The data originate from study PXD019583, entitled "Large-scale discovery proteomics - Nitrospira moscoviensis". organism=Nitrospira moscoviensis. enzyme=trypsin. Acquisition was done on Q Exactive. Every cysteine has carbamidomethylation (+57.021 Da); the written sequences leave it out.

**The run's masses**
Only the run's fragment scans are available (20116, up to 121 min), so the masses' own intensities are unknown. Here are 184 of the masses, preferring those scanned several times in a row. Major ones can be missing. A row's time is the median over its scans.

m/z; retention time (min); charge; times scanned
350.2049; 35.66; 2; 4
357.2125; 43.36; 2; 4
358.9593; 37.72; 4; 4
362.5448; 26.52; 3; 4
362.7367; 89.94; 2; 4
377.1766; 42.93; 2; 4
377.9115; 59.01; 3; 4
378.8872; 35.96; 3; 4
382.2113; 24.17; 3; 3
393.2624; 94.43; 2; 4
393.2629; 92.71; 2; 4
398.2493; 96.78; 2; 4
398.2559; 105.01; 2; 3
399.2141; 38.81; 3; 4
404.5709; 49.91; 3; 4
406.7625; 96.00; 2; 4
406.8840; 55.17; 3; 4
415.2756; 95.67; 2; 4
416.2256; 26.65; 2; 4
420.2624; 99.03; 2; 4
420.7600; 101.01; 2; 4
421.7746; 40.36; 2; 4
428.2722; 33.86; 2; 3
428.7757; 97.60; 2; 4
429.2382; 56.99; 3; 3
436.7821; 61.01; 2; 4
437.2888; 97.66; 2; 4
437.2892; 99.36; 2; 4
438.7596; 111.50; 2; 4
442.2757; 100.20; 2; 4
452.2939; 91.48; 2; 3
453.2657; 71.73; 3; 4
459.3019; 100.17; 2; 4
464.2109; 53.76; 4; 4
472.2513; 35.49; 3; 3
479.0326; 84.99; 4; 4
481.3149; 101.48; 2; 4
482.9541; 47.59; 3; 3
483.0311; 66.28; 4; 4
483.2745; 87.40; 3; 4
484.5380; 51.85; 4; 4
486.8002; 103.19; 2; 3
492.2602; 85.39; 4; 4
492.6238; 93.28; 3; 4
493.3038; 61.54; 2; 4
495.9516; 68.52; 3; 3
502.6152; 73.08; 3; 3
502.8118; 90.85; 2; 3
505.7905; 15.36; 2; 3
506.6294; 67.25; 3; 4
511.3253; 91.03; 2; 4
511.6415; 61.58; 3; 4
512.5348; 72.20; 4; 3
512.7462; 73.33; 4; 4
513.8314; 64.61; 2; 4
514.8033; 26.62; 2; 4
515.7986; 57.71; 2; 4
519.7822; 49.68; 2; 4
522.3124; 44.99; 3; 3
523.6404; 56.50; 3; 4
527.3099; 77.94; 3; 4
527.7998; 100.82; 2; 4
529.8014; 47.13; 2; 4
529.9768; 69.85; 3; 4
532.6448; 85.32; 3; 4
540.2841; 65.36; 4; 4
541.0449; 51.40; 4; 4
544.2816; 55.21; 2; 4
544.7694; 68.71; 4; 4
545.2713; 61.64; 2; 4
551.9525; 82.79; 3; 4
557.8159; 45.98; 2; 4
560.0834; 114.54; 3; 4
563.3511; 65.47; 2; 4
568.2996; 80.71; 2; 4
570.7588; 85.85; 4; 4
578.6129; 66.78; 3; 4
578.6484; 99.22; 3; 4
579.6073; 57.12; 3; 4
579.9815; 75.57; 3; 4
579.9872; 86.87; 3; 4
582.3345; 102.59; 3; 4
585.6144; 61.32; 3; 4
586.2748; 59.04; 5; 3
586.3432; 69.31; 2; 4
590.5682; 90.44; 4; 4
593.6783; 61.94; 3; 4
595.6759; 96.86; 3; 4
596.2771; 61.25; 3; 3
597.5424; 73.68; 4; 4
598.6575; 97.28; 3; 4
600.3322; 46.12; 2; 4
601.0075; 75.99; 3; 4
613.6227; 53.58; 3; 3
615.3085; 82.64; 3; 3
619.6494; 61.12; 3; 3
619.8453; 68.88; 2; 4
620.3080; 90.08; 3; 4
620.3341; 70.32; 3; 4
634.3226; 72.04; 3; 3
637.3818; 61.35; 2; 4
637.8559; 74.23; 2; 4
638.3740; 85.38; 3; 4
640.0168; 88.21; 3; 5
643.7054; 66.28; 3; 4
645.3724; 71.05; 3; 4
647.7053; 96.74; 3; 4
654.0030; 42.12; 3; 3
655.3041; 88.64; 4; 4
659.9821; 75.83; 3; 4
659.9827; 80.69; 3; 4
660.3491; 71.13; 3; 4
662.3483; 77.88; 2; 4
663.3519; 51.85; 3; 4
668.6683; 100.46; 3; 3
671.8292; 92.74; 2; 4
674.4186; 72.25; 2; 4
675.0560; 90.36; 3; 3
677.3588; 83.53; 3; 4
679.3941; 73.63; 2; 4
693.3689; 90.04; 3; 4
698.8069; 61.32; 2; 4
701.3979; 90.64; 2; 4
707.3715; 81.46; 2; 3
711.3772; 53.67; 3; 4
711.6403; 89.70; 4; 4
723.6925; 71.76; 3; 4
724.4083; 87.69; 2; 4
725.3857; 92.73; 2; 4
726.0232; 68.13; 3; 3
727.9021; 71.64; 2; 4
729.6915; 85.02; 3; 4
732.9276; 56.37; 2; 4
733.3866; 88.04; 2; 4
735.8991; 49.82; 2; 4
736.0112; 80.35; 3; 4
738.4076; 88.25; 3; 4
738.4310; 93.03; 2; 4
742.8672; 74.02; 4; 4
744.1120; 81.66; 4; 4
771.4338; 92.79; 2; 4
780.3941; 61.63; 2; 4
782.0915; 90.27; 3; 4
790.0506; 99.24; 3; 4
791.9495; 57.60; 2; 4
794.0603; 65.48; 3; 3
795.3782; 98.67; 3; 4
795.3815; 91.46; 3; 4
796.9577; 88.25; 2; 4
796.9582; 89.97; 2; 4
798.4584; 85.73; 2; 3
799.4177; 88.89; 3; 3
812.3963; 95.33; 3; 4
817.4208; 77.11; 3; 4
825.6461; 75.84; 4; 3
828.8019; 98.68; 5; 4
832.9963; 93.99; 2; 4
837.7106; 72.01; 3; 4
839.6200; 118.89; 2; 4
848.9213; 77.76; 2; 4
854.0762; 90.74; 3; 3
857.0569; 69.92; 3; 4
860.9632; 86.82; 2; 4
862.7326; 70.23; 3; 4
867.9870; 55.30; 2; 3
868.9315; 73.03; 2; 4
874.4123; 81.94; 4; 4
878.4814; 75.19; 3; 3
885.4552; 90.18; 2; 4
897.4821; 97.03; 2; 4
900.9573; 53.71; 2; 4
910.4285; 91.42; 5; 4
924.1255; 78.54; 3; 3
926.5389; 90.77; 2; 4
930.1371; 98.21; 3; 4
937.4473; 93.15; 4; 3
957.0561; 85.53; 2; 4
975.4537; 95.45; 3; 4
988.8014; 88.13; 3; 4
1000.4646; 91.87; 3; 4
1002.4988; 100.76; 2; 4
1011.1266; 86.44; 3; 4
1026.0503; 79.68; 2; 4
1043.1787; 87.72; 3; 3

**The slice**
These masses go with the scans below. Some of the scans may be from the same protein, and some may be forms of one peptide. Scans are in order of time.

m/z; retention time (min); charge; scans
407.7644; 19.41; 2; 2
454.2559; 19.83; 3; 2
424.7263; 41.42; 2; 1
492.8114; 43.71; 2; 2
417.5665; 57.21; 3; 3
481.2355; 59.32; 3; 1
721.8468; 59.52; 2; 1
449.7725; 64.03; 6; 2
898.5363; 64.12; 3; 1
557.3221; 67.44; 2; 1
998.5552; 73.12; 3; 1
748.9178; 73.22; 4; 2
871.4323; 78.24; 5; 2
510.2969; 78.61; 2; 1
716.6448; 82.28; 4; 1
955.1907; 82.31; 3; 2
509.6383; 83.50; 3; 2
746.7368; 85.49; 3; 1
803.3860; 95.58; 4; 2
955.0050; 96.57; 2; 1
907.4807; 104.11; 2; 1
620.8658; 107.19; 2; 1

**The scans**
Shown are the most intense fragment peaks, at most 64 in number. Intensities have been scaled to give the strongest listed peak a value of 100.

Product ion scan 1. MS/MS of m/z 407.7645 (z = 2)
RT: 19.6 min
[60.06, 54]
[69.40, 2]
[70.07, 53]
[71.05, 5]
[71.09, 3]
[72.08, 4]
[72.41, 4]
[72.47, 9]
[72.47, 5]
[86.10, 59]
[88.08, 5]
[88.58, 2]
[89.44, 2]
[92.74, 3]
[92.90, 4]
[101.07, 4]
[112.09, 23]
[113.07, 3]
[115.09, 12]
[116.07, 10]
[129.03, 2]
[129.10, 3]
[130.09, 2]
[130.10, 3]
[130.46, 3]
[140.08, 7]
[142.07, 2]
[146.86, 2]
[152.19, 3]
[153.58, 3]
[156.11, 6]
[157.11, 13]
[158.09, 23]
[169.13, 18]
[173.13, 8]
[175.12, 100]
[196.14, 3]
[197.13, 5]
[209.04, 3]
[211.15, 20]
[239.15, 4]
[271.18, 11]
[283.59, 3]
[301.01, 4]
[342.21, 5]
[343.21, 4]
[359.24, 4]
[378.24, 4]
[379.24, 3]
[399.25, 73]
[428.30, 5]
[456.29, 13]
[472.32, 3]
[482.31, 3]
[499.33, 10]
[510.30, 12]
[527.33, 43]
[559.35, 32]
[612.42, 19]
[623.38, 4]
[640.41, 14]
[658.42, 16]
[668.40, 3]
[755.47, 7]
Match: RVSLALR
Confidence: 99%
Assigned peaks: 175.12: y1 | 399.25: precursor-17^2 | 86.10: immonium L/I | 527.33: b5 | 559.35: y5 | 112.09: immonium R-17 | 158.09: y1-17 | 612.42: a6 | 658.42: y6 | 640.41: b6 | 456.29: b4 | 157.11: y1-18 | 510.30: b5-17 | 271.18: y2-17 | 499.33: a5 | 342.21: y3-17 | 428.30: a4 | 623.38: b6-17 | 72.08: immonium V | 239.15: b2-17 | 343.21: b3 | 359.24: y3 | 472.32: y4

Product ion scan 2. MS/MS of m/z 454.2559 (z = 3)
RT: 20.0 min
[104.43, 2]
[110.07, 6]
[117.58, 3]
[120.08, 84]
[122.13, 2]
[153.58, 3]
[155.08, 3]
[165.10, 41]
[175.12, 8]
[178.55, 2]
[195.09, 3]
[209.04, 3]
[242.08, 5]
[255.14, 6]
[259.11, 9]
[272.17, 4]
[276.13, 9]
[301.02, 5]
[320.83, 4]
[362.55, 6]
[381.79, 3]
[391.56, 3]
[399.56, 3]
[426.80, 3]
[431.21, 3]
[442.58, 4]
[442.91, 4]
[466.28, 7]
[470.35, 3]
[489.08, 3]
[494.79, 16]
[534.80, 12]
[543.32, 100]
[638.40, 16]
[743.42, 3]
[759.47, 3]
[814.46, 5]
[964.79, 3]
Match: FQPGHRPVVAPR
Confidence: 99%
Assigned peaks: 543.32: y10^2 | 120.08: immonium F | 638.40: y6 | 494.79: y9^2 | 534.80: y10-17^2 | 259.11: b2-17 | 276.13: b2 | 175.12: y1 | 466.28: y8^2 | 110.07: immonium H | 362.55: y10^3 | 255.14: y2-17 | 272.17: y2 | 155.08: internal PG | 195.09: internal GH

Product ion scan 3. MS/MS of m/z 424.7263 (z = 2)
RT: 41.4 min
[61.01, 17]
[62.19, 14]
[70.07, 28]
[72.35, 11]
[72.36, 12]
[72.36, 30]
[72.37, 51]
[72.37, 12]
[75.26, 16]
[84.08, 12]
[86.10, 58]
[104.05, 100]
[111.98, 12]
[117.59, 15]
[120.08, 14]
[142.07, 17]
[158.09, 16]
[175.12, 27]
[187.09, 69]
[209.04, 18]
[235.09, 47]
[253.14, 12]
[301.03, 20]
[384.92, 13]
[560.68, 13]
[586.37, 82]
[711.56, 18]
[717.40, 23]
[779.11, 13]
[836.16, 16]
Match: MMGLLQR
Confidence: 95%
Assigned peaks: 104.05: immonium M | 586.37: y5 | 86.10: immonium L/I | 235.09: a2 | 175.12: y1 | 717.40: y6 | 158.09: y1-17

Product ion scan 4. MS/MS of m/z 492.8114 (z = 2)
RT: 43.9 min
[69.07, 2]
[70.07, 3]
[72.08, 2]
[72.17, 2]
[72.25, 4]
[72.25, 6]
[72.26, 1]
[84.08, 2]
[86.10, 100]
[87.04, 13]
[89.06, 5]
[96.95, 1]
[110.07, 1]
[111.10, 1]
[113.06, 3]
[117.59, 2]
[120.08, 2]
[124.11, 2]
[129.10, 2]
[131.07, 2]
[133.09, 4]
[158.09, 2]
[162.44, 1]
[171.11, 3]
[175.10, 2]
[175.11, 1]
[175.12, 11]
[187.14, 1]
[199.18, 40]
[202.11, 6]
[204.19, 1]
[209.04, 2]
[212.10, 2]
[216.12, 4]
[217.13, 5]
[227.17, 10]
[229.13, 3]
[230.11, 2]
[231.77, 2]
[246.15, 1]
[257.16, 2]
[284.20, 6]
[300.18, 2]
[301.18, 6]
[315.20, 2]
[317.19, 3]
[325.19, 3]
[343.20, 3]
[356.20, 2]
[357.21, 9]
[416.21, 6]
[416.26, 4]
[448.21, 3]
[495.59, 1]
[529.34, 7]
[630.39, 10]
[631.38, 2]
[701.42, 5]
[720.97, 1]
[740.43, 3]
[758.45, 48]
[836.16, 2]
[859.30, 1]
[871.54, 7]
Match: ILGATIVAAR
Confidence: 99%
Assigned peaks: 86.10: immonium L/I | 758.45: y8 | 199.18: a2 | 175.12: y1 | 630.39: y6 | 227.17: b2 | 871.54: y9 | 529.34: y5 | 284.20: b3 | 701.42: y7 | 416.26: y4 | 171.11: internal LG | 343.20: internal LGAT | 229.13: y2-17 | 317.19: y3 | 740.43: y8-18 | 230.11: internal GAT | 158.09: y1-17 | 72.08: immonium V | 212.10: internal GAT-18 | 246.15: y2

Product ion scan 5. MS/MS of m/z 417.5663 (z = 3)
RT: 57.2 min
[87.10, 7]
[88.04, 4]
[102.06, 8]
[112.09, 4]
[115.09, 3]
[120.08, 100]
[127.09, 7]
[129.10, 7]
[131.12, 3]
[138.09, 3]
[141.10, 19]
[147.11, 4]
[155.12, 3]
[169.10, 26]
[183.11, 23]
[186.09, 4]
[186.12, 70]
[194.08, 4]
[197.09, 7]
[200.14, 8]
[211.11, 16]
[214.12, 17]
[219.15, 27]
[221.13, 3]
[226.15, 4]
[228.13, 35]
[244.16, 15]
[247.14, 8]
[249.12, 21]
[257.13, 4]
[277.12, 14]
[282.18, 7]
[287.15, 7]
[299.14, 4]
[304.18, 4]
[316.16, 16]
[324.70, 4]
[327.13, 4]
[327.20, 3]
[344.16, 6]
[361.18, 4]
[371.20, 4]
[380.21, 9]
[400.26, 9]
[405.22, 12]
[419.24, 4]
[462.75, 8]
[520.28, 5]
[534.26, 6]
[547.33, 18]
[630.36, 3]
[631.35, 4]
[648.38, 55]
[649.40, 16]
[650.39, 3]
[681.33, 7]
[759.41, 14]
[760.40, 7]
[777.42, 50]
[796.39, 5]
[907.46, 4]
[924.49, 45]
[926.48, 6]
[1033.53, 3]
Match: LNVFETFRPK
Confidence: 99%
Assigned peaks: 120.08: immonium F | 186.12: internal NV-28 | 648.38: y5 | 777.42: y6 | 924.49: y7 | 228.13: b2 | 219.15: internal VF-28 | 249.12: internal TF | 547.33: y4 | 214.12: internal NV | 211.11: b2-17 | 244.16: y2 | 277.12: internal FE | 759.41: y6-18 | 405.22: internal TFR | 400.26: y3 | 380.21: y6-18^2 | 462.75: y7^2 | 102.06: immonium E | 247.14: internal VF | 200.14: a2 | 129.10: y1-18 | 534.26: internal ETFR | 147.11: y1 | 361.18: internal NVF | 112.09: immonium R-17 | 631.35: y5-17 | 907.46: y7-17 | 324.70: y5^2 | 304.18: internal FR | 226.15: y2-18 | 327.20: b3 | 630.36: y5-18 | 221.13: internal TF-28

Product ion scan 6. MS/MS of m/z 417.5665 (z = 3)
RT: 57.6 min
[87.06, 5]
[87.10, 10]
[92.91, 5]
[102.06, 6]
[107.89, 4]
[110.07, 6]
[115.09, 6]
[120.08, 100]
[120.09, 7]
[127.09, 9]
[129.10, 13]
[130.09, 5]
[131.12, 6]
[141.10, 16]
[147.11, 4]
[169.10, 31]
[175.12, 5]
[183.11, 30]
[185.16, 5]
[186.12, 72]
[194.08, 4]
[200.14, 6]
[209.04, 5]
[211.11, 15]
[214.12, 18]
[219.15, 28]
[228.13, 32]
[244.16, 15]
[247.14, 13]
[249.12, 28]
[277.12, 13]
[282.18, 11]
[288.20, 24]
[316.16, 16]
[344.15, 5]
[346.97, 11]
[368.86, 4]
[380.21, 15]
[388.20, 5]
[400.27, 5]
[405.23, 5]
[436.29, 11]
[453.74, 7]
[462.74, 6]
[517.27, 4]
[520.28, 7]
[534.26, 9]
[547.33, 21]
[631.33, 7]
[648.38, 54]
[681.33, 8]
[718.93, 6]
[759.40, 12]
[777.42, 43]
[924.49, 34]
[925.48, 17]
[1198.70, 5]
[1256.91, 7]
Same precursor as scan 5 and at about the same time. The peaks in common include that scan's b2, y1, y2, y3, y4, y5, y6 and y7.
Match: LNVFETFRPK
Confidence: 99%
Assigned peaks: 120.08: immonium F | 186.12: internal NV-28 | 648.38: y5 | 777.42: y6 | 924.49: y7 | 228.13: b2 | 219.15: internal VF-28 | 249.12: internal TF | 547.33: y4 | 214.12: internal NV | 244.16: y2 | 380.21: y6-18^2 | 211.11: b2-17 | 129.10: y1-18 | 277.12: internal FE | 247.14: internal VF | 453.74: y7-18^2 | 200.14: a2 | 102.06: immonium E | 405.23: internal TFR | 400.27: y3 | 87.06: immonium N | 130.09: y1-17 | 147.11: y1

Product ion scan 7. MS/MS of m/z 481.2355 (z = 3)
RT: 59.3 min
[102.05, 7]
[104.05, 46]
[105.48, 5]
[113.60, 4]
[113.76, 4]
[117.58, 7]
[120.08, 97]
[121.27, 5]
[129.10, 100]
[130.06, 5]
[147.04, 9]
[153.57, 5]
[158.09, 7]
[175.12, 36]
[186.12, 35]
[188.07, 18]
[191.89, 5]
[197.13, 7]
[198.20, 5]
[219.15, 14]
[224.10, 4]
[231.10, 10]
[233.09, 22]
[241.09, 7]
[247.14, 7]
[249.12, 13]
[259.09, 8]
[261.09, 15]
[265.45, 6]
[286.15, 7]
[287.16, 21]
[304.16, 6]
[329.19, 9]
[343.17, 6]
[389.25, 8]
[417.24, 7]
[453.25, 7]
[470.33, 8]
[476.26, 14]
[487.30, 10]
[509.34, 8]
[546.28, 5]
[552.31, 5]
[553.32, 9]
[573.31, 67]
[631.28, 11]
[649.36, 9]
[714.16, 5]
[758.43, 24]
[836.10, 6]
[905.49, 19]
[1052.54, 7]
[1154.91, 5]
Match: MEEFFGKPFGPR
Confidence: 99%
Assigned peaks: 120.08: immonium F | 573.31: y5 | 104.05: immonium M | 175.12: y1 | 186.12: internal GK | 758.43: y7 | 233.09: a2 | 287.16: y5^2 | 261.09: b2 | 476.26: y4 | 231.10: internal EE-28 | 329.19: y3 | 259.09: internal EE | 102.05: immonium E | 158.09: y1-17 | 453.25: y8^2
Probable second peptide in the scan: ALKPVIPGKESFPYTLR, 4+, precursor 479.78. Ions: 389.25: y3 | 509.34: b5 | 552.31: y4 | 649.36: y5

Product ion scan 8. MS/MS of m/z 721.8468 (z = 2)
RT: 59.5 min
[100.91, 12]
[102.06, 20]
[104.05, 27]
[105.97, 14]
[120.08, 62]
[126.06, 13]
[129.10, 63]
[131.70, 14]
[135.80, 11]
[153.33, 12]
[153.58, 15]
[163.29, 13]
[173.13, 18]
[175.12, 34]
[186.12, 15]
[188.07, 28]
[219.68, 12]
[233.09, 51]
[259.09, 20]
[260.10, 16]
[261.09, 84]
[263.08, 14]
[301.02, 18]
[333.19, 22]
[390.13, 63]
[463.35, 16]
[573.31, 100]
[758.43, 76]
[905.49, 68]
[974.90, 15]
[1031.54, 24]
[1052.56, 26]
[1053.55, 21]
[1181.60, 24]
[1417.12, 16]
Match: MEEFFGKPFGPR isolated at M+1
Confidence: 99%
Assigned peaks: 573.31: y5 | 261.09: b2 | 758.43: y7 | 905.49: y8 | 390.13: b3 | 120.08: immonium F | 233.09: a2 | 175.12: y1 | 104.05: immonium M | 1052.56: y9 | 1181.60: y10 | 333.19: internal FGK | 102.06: immonium E | 259.09: internal EE | 186.12: internal GK

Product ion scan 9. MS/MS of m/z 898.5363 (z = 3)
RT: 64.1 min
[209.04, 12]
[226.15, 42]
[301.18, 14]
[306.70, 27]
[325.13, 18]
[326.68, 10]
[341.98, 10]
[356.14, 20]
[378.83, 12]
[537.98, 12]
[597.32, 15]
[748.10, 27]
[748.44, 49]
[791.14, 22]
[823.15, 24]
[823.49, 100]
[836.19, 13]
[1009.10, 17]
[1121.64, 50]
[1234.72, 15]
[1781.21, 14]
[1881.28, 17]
Match: IIPKPEELKPIAKPIDLADLRPAR
Confidence: 60%
Lower-ranked matches: another sequence or form, 40%
Assigned peaks: 823.49: y15^2 | 1121.64: y20^2 | 306.70: y5^2 | 823.15: y22^3 | 356.14: internal PEE | 597.32: internal PEELK

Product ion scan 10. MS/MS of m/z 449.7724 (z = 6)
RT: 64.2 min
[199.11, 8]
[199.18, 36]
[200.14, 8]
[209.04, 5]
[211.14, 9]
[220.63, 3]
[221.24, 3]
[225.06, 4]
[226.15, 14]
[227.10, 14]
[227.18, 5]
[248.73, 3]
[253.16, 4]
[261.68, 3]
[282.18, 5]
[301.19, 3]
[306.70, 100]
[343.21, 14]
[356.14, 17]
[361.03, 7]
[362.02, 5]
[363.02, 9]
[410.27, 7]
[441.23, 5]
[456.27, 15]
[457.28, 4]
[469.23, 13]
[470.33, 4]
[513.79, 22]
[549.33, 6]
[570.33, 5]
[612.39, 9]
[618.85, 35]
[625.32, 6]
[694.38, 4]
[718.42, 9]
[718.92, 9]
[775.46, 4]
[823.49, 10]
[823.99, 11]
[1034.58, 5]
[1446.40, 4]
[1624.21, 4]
Match: IIPKPEELKPIAKPIDLADLRPAR
Confidence: 90%
Assigned peaks: 306.70: y5^2 | 199.18: a2 | 618.85: y11^2 | 513.79: y9^2 | 356.14: internal PEE | 456.27: y8^2 | 226.15: internal PK | 227.10: internal PE | 343.21: y3 | 469.23: internal PEEL | 823.99: y15^2 M+1 | 823.49: y15^2 | 211.14: internal IP | 718.92: y13^2 M+1 | 718.42: y13^2 | 612.39: y5 | 199.11: internal PE-28 | 200.14: internal AK | 410.27: internal KPIA | 625.32: internal PIDLAD | 549.33: y15^3 | 570.33: y10^2 | 227.18: b2 | 282.18: internal PIA | 694.38: internal PKPEEL

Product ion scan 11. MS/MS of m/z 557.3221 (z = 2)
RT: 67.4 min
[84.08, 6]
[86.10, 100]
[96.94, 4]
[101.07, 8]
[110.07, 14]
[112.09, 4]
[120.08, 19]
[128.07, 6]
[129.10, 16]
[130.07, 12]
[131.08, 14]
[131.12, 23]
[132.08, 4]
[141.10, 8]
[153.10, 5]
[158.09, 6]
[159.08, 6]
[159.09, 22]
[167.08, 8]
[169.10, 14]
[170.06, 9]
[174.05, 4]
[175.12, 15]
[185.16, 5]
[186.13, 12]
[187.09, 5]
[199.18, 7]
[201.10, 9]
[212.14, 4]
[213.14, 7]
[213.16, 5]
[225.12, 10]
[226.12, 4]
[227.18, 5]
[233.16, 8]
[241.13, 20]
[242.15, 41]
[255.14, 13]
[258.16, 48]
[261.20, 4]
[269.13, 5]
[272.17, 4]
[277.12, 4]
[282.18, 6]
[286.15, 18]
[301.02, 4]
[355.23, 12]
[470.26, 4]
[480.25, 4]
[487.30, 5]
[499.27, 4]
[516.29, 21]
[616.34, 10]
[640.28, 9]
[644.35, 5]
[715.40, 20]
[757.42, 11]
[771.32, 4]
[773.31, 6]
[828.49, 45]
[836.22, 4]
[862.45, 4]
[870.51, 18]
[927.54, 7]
Match: WVLVEQLAR
Confidence: 99%
Assigned peaks: 86.10: immonium L/I | 258.16: a2 | 828.49: y7 | 159.09: immonium W | 715.40: y6 | 286.15: b2 | 175.12: y1 | 616.34: y5 | 101.07: immonium Q | 158.09: y1-17 | 487.30: y4 | 112.09: immonium R-17 | 470.26: y4-17
Probable second peptide in the scan: LQLLQPFPR, 2+, precursor 556.33. Ions: 242.15: b2 | 272.17: y2 | 355.23: b3 | 516.29: y4 | 644.35: y5 | 870.51: y7

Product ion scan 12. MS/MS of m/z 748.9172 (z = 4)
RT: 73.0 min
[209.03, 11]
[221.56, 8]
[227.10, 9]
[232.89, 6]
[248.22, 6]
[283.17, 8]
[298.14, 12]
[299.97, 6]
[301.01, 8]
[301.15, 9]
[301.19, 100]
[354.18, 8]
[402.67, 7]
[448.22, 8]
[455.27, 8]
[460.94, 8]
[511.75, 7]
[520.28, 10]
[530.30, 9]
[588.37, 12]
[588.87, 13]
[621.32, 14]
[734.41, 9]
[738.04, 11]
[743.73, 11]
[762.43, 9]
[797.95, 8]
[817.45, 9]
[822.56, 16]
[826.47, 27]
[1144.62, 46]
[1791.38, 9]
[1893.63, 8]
Match: KTRPIILPQQFGGSQPVPEALLTGSQTK isolated at M+1
Confidence: 90%
Assigned peaks: 1144.62: y11 | 826.47: b15^2 | 822.56: b7 | 621.32: y6 | 588.87: b10^2 M+1 | 298.14: internal PEA | 588.37: b10^2 | 520.28: y5 | 762.43: b14^2 | 734.41: y7 | 817.45: b15-18^2 | 354.18: internal PQQ

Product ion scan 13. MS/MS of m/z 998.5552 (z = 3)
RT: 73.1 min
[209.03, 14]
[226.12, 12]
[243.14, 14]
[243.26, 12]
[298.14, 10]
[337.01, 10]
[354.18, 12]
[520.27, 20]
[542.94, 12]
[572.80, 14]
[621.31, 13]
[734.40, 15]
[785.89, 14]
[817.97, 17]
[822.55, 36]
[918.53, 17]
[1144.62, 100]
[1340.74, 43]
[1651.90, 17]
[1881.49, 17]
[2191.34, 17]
Match: KTRPIILPQQFGGSQPVPEALLTGSQTK isolated at M+2
Confidence: 60%
Lower-ranked matches: another sequence or form, 40%
Assigned peaks: 1144.62: y11 | 1340.74: y13 | 822.55: b7 | 520.27: y5 | 918.53: y9 | 817.97: b15-17^2 | 1651.90: b15 | 734.40: y7 | 572.80: y11^2 | 354.18: internal PQQ | 226.12: internal PQ

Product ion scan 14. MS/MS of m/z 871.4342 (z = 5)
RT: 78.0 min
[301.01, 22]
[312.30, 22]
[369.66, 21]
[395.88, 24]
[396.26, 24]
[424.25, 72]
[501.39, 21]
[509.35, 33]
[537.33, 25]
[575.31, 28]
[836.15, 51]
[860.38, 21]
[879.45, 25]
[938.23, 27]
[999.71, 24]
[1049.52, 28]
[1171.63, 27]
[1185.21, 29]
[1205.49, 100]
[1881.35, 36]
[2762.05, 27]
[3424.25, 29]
Match: none found

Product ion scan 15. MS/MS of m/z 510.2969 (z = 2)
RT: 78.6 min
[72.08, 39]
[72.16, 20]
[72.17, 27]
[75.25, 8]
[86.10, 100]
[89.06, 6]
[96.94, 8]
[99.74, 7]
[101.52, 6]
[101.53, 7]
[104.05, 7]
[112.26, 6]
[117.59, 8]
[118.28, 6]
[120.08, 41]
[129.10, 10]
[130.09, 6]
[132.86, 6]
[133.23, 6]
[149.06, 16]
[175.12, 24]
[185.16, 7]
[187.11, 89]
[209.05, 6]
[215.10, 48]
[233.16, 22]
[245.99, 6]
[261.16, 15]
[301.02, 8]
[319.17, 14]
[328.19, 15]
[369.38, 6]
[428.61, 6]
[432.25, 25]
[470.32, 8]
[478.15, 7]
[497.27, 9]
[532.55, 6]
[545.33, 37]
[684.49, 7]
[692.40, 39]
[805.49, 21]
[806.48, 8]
Match: DVLFILGSR
Confidence: 99%
Assigned peaks: 86.10: immonium L/I | 187.11: a2 | 215.10: b2 | 120.08: immonium F | 72.08: immonium V | 692.40: y6 | 545.33: y5 | 432.25: y4 | 175.12: y1 | 233.16: internal LF-28 | 805.49: y7 | 328.19: b3 | 261.16: internal LF | 319.17: y3

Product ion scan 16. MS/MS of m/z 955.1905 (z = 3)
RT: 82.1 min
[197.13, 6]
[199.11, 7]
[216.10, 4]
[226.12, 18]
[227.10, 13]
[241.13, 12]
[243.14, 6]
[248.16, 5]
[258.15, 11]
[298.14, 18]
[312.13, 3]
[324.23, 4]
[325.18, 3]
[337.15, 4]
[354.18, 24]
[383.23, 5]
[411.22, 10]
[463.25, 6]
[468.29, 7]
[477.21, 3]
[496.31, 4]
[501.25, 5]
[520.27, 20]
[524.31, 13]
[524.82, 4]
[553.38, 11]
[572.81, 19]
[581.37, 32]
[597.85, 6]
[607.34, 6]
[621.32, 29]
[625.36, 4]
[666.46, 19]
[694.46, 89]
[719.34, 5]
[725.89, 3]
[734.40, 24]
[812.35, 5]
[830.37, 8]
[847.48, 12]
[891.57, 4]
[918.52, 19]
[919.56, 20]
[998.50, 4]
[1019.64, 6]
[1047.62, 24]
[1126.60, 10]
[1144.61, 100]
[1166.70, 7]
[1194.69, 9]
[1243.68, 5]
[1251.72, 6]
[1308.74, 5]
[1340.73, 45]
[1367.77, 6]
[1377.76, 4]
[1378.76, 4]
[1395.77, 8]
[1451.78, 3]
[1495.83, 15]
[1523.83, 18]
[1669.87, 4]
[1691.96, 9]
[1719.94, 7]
Match: TRPIILPQQFGGSQPVPEALLTGSQTK
Confidence: 99%
Assigned peaks: 1144.61: y11 | 694.46: b6 | 1340.73: y13 | 581.37: b5 | 621.32: y6 | 734.40: y7 | 354.18: internal PQQ | 1047.62: b9 | 520.27: y5 | 918.52: y9 | 572.81: y11^2 | 666.46: a6 | 1523.83: b14 | 226.12: internal PQ | 298.14: internal PEA | 1495.83: a14 | 524.31: b9^2 | 227.10: internal PE | 241.13: b2-17 | 847.48: y8 | 553.38: a5 | 258.15: b2 | 411.22: internal PEAL | 1126.60: y11-18 | 1194.69: b10 | 1691.96: a16 | 1395.77: b13 | 468.29: b4 | 199.11: internal PE-28 | 1719.94: b16 | 1166.70: a10 | 597.85: b10^2 | 1251.72: b11 | 1367.77: a13 | 463.25: y4 | 197.13: internal PV | 1019.64: a9 | 607.34: internal PVPEAL | 501.25: internal PQQF | 1308.74: b12 | 1243.68: y12 | 248.16: y2 | 324.23: internal PII | 1669.87: y17 | 216.10: internal SQ | 1378.76: b13-18 M+1 | 1377.76: b13-18 | 725.89: y14-18^2 | 1451.78: y14-17 | 325.18: internal QPV

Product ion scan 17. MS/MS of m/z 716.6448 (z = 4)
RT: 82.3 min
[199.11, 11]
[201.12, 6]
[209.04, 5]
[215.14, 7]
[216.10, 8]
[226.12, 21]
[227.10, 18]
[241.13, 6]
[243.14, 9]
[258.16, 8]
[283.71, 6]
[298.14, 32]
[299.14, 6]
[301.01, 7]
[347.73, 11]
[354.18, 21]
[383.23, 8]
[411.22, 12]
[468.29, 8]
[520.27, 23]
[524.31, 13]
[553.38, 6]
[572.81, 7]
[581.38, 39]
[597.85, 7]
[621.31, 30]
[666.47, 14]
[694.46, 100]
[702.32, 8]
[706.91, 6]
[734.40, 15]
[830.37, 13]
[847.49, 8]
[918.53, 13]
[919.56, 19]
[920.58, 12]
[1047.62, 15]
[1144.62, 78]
Same neutral mass as scan 16, at another charge and at about the same time. Recurring here: that scan's b10^2, y5, y6, y7, y8, y9, y11 and y11^2.
Match: TRPIILPQQFGGSQPVPEALLTGSQTK
Confidence: 99%
Assigned peaks: 694.46: b6 | 1144.62: y11 | 581.38: b5 | 298.14: internal PEA | 621.31: y6 | 520.27: y5 | 354.18: internal PQQ | 226.12: internal PQ | 919.56: b8 | 227.10: internal PE | 734.40: y7 | 1047.62: b9 | 666.47: a6 | 524.31: b9^2 | 918.53: y9 | 411.22: internal PEAL | 347.73: b6^2 | 199.11: internal PE-28 | 216.10: internal SQ | 258.16: b2 | 847.49: y8 | 468.29: b4 | 215.14: internal LT | 572.81: y11^2 | 597.85: b10^2 | 553.38: a5 | 241.13: b2-17

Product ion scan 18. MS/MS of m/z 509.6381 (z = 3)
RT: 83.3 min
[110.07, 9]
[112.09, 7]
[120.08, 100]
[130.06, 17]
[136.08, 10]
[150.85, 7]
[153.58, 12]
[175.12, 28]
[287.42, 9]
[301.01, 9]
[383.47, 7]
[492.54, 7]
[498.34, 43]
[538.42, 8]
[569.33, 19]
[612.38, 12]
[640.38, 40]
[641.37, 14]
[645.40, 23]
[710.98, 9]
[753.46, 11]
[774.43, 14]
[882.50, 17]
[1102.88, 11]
Match: RIEVAALEFPLLR
Confidence: 99%
Assigned peaks: 120.08: immonium F | 498.34: y4 | 640.38: b6 | 175.12: y1 | 645.40: y5 | 569.33: b5 | 882.50: b8 | 612.38: a6 | 753.46: b7 | 112.09: immonium R-17

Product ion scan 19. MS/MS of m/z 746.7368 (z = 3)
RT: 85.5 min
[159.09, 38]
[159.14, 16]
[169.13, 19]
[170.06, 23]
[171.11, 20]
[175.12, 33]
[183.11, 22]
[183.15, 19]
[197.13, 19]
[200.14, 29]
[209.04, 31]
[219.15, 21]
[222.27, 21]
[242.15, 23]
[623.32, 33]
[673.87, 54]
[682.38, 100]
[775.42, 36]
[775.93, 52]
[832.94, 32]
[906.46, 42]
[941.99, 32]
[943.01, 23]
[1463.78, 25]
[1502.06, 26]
Match: LGLAAFDSVPPLPSERFPAPR isolated at M+1
Confidence: 90%
Assigned peaks: 682.38: y12^2 | 673.87: y12-17^2 | 906.46: y16^2 | 775.42: y14^2 | 175.12: y1 | 941.99: y17^2 | 832.94: y15^2 | 242.15: internal GLA | 171.11: b2 | 197.13: internal VP | 169.13: internal VP-28

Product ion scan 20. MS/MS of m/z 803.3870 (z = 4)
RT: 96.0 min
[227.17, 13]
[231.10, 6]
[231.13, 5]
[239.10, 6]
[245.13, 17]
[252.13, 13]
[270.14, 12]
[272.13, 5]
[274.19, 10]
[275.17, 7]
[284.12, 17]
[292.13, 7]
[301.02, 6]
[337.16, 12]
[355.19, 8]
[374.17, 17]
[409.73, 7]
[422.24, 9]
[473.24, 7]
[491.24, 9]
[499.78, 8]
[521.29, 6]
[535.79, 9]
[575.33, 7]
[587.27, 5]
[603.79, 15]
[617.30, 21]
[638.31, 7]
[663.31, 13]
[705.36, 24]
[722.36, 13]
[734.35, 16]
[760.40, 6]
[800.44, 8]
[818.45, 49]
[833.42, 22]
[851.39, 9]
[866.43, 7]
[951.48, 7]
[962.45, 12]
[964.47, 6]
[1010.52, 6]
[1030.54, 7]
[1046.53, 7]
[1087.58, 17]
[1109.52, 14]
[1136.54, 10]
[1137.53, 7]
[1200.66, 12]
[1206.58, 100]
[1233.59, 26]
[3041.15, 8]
Match: GADKHPLYQYLTEQSPFPGEVEWNFQK isolated at M+2
Confidence: 90%
Assigned peaks: 1233.59: y10 | 617.30: y10^2 | 722.36: y5 | 1136.54: y9 | 422.24: y3 | 491.24: b5-18 | 851.39: y6 | 866.43: b15^2 | 275.17: y2 | 1010.52: b9

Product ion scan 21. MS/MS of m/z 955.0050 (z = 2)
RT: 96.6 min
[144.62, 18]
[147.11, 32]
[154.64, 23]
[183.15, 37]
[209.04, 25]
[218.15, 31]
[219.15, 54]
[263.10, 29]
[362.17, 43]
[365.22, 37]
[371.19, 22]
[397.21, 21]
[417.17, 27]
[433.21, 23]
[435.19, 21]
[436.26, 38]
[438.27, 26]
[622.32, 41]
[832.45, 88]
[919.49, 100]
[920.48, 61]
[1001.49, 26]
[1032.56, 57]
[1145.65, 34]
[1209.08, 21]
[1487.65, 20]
Match: VFDATTGALLSPIGEAFAK isolated at M+1
Confidence: 99%
Assigned peaks: 919.49: y9 | 832.45: y8 | 1032.56: y10 | 219.15: a2 | 362.17: b3 | 622.32: y6 | 436.26: y4 | 365.22: y3 | 1145.65: y11 | 147.11: y1 | 218.15: y2 | 263.10: internal FD | 433.21: b4 | 371.19: internal IGEA | 435.19: internal FDAT

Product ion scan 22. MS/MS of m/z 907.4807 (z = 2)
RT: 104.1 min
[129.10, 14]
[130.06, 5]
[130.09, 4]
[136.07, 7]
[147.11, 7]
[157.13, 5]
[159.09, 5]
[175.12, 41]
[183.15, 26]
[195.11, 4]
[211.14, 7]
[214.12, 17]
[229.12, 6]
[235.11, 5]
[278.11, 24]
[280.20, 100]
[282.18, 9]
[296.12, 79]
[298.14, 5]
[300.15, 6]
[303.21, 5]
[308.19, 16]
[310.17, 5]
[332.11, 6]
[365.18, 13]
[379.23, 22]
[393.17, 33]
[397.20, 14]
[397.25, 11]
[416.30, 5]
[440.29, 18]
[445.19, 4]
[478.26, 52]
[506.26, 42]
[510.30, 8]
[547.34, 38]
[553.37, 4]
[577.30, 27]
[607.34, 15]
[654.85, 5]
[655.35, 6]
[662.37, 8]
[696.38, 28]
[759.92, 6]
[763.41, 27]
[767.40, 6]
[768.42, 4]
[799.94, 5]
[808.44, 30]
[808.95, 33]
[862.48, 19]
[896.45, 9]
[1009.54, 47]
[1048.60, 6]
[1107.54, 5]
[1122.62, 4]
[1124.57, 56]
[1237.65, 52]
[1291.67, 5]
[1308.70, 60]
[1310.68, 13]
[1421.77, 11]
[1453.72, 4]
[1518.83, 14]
Match: (-17.03)-QSPPIALDFVTDMLKR
Confidence: 90%
Assigned peaks: 296.12: b3 | 1308.70: y11 | 1124.57: y9 | 1237.65: y10 | 478.26: a5 | 1009.54: y8 | 506.26: b5 | 175.12: y1 | 547.34: y4 | 393.17: b4 | 808.95: y14^2 M+1 | 808.44: y14^2 | 577.30: b6 | 763.41: y6 | 183.15: internal PI-28 | 278.11: b3-18 | 379.23: internal PPIA | 862.48: y7 | 308.19: internal PPI | 607.34: internal PPIALD | 1518.83: y13 | 365.18: a4 | 1421.77: y12 | 282.18: internal PIA | 662.37: y5 | 211.14: internal PI | 229.12: internal LD | 759.92: y13^2 | 655.35: y11^2 M+1 | 300.15: internal ALD | 303.21: y2 | 1291.67: y11-17 | 416.30: y3 | 799.94: y14-17^2 | 1107.54: y9-17 | 654.85: y11^2 | 195.11: internal PP

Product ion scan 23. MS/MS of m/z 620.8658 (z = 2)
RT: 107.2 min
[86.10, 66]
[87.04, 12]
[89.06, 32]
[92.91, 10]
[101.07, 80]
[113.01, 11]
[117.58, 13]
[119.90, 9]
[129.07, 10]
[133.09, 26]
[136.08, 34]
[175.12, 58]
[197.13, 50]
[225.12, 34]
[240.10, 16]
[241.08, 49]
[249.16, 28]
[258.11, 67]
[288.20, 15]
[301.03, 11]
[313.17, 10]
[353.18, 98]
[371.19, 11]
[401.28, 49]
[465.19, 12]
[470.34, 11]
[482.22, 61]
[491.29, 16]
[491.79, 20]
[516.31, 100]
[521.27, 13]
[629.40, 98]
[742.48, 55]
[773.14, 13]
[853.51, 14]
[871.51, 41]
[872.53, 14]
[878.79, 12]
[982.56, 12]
Match: QIQELIDLLR
Confidence: 99%
Assigned peaks: 516.31: y4 | 353.18: b3-17 | 629.40: y5 | 101.07: a1 | 258.11: internal QE | 86.10: immonium L/I | 482.22: b4-17 | 175.12: y1 | 742.48: y6 | 401.28: y3 | 871.51: y7 | 225.12: b2-17 | 491.79: y8-18^2 M+1 | 240.10: internal QE-18 | 491.29: y8-18^2 | 288.20: y2 | 853.51: y7-18 | 371.19: internal IQE

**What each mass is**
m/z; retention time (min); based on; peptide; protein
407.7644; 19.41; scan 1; RVSLALR; rpsG
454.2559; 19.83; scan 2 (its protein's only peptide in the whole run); FQPGHRPVVAPR; Putative Universal stress protein (A0A0K2GHW2) (rests on one peptide)
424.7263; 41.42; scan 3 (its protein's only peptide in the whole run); MMGLLQR; Uncharacterized protein (A0A0K2G9V9) (rests on one peptide)
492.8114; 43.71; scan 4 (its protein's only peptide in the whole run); ILGATIVAAR; Putative Mercuric reductase (A0A0K2G917) (rests on one peptide)
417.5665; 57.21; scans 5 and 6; LNVFETFRPK; Putative Carbohydrate/purine kinase, PfkB family (A0A0K2GGL4)
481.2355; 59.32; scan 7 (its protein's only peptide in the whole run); MEEFFGKPFGPR; Putative periplasmic serine endoprotease DegP-like (A0A0K2G6R1) (rests on one peptide)
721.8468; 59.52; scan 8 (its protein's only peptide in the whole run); MEEFFGKPFGPR isolated at M+1; Putative periplasmic serine endoprotease DegP-like (A0A0K2G6R1) (rests on one peptide)
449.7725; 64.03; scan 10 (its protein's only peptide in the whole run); IIPKPEELKPIAKPIDLADLRPAR; PepSY domain-containing protein (A0A0K2GAZ8) (rests on one peptide)
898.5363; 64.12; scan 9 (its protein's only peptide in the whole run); IIPKPEELKPIAKPIDLADLRPAR (uncertain); PepSY domain-containing protein (A0A0K2GAZ8), if the peptide is right (rests on one peptide)
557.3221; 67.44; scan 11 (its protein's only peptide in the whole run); WVLVEQLAR; Lipoprotein (A0A0K2GA76) (rests on one peptide)
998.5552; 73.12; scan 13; KTRPIILPQQFGGSQPVPEALLTGSQTK isolated at M+2 (uncertain); accB, if the peptide is right
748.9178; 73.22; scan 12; KTRPIILPQQFGGSQPVPEALLTGSQTK isolated at M+1; accB
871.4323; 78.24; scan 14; no label; -
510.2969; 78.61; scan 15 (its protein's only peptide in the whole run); DVLFILGSR; rlp (rests on one peptide)
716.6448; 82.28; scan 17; TRPIILPQQFGGSQPVPEALLTGSQTK; accB
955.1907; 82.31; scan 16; TRPIILPQQFGGSQPVPEALLTGSQTK; accB
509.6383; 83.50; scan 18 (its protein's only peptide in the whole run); RIEVAALEFPLLR; Putative NAD(P)H dehydrogenase (Quinone) (A0A0K2GI69) (rests on one peptide)
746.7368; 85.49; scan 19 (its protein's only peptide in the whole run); LGLAAFDSVPPLPSERFPAPR isolated at M+1; Uncharacterized protein (A0A0K2GIE9) (rests on one peptide)
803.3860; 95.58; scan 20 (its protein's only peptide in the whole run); GADKHPLYQYLTEQSPFPGEVEWNFQK isolated at M+2; gpo (rests on one peptide)
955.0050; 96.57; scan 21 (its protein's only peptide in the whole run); VFDATTGALLSPIGEAFAK isolated at M+1; PepSY domain-containing protein (A0A0K2GAZ8) (rests on one peptide)
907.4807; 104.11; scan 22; (-17.03)-QSPPIALDFVTDMLKR; Light-independent protochlorophyllide reductase subunit B-like C-terminal domain-containing protein (A0A0K2G763)
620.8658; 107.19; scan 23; QIQELIDLLR; accB

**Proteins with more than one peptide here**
- Scans 10 and 21: 2 peptides of PepSY domain-containing protein (NITMOv2_1615, A0A0K2GAZ8). These scans cover residues 97-115 and 282-305 of its 481 residues. Scan 9 may belong here too.
- Scans 12, 16, 17 and 23: 3 peptides of Biotin carboxyl carrier protein of acetyl-CoA carboxylase (accB, A0A0K2GC14). These scans cover residues 12-49 of its 189 residues. Scan 13 may belong here too.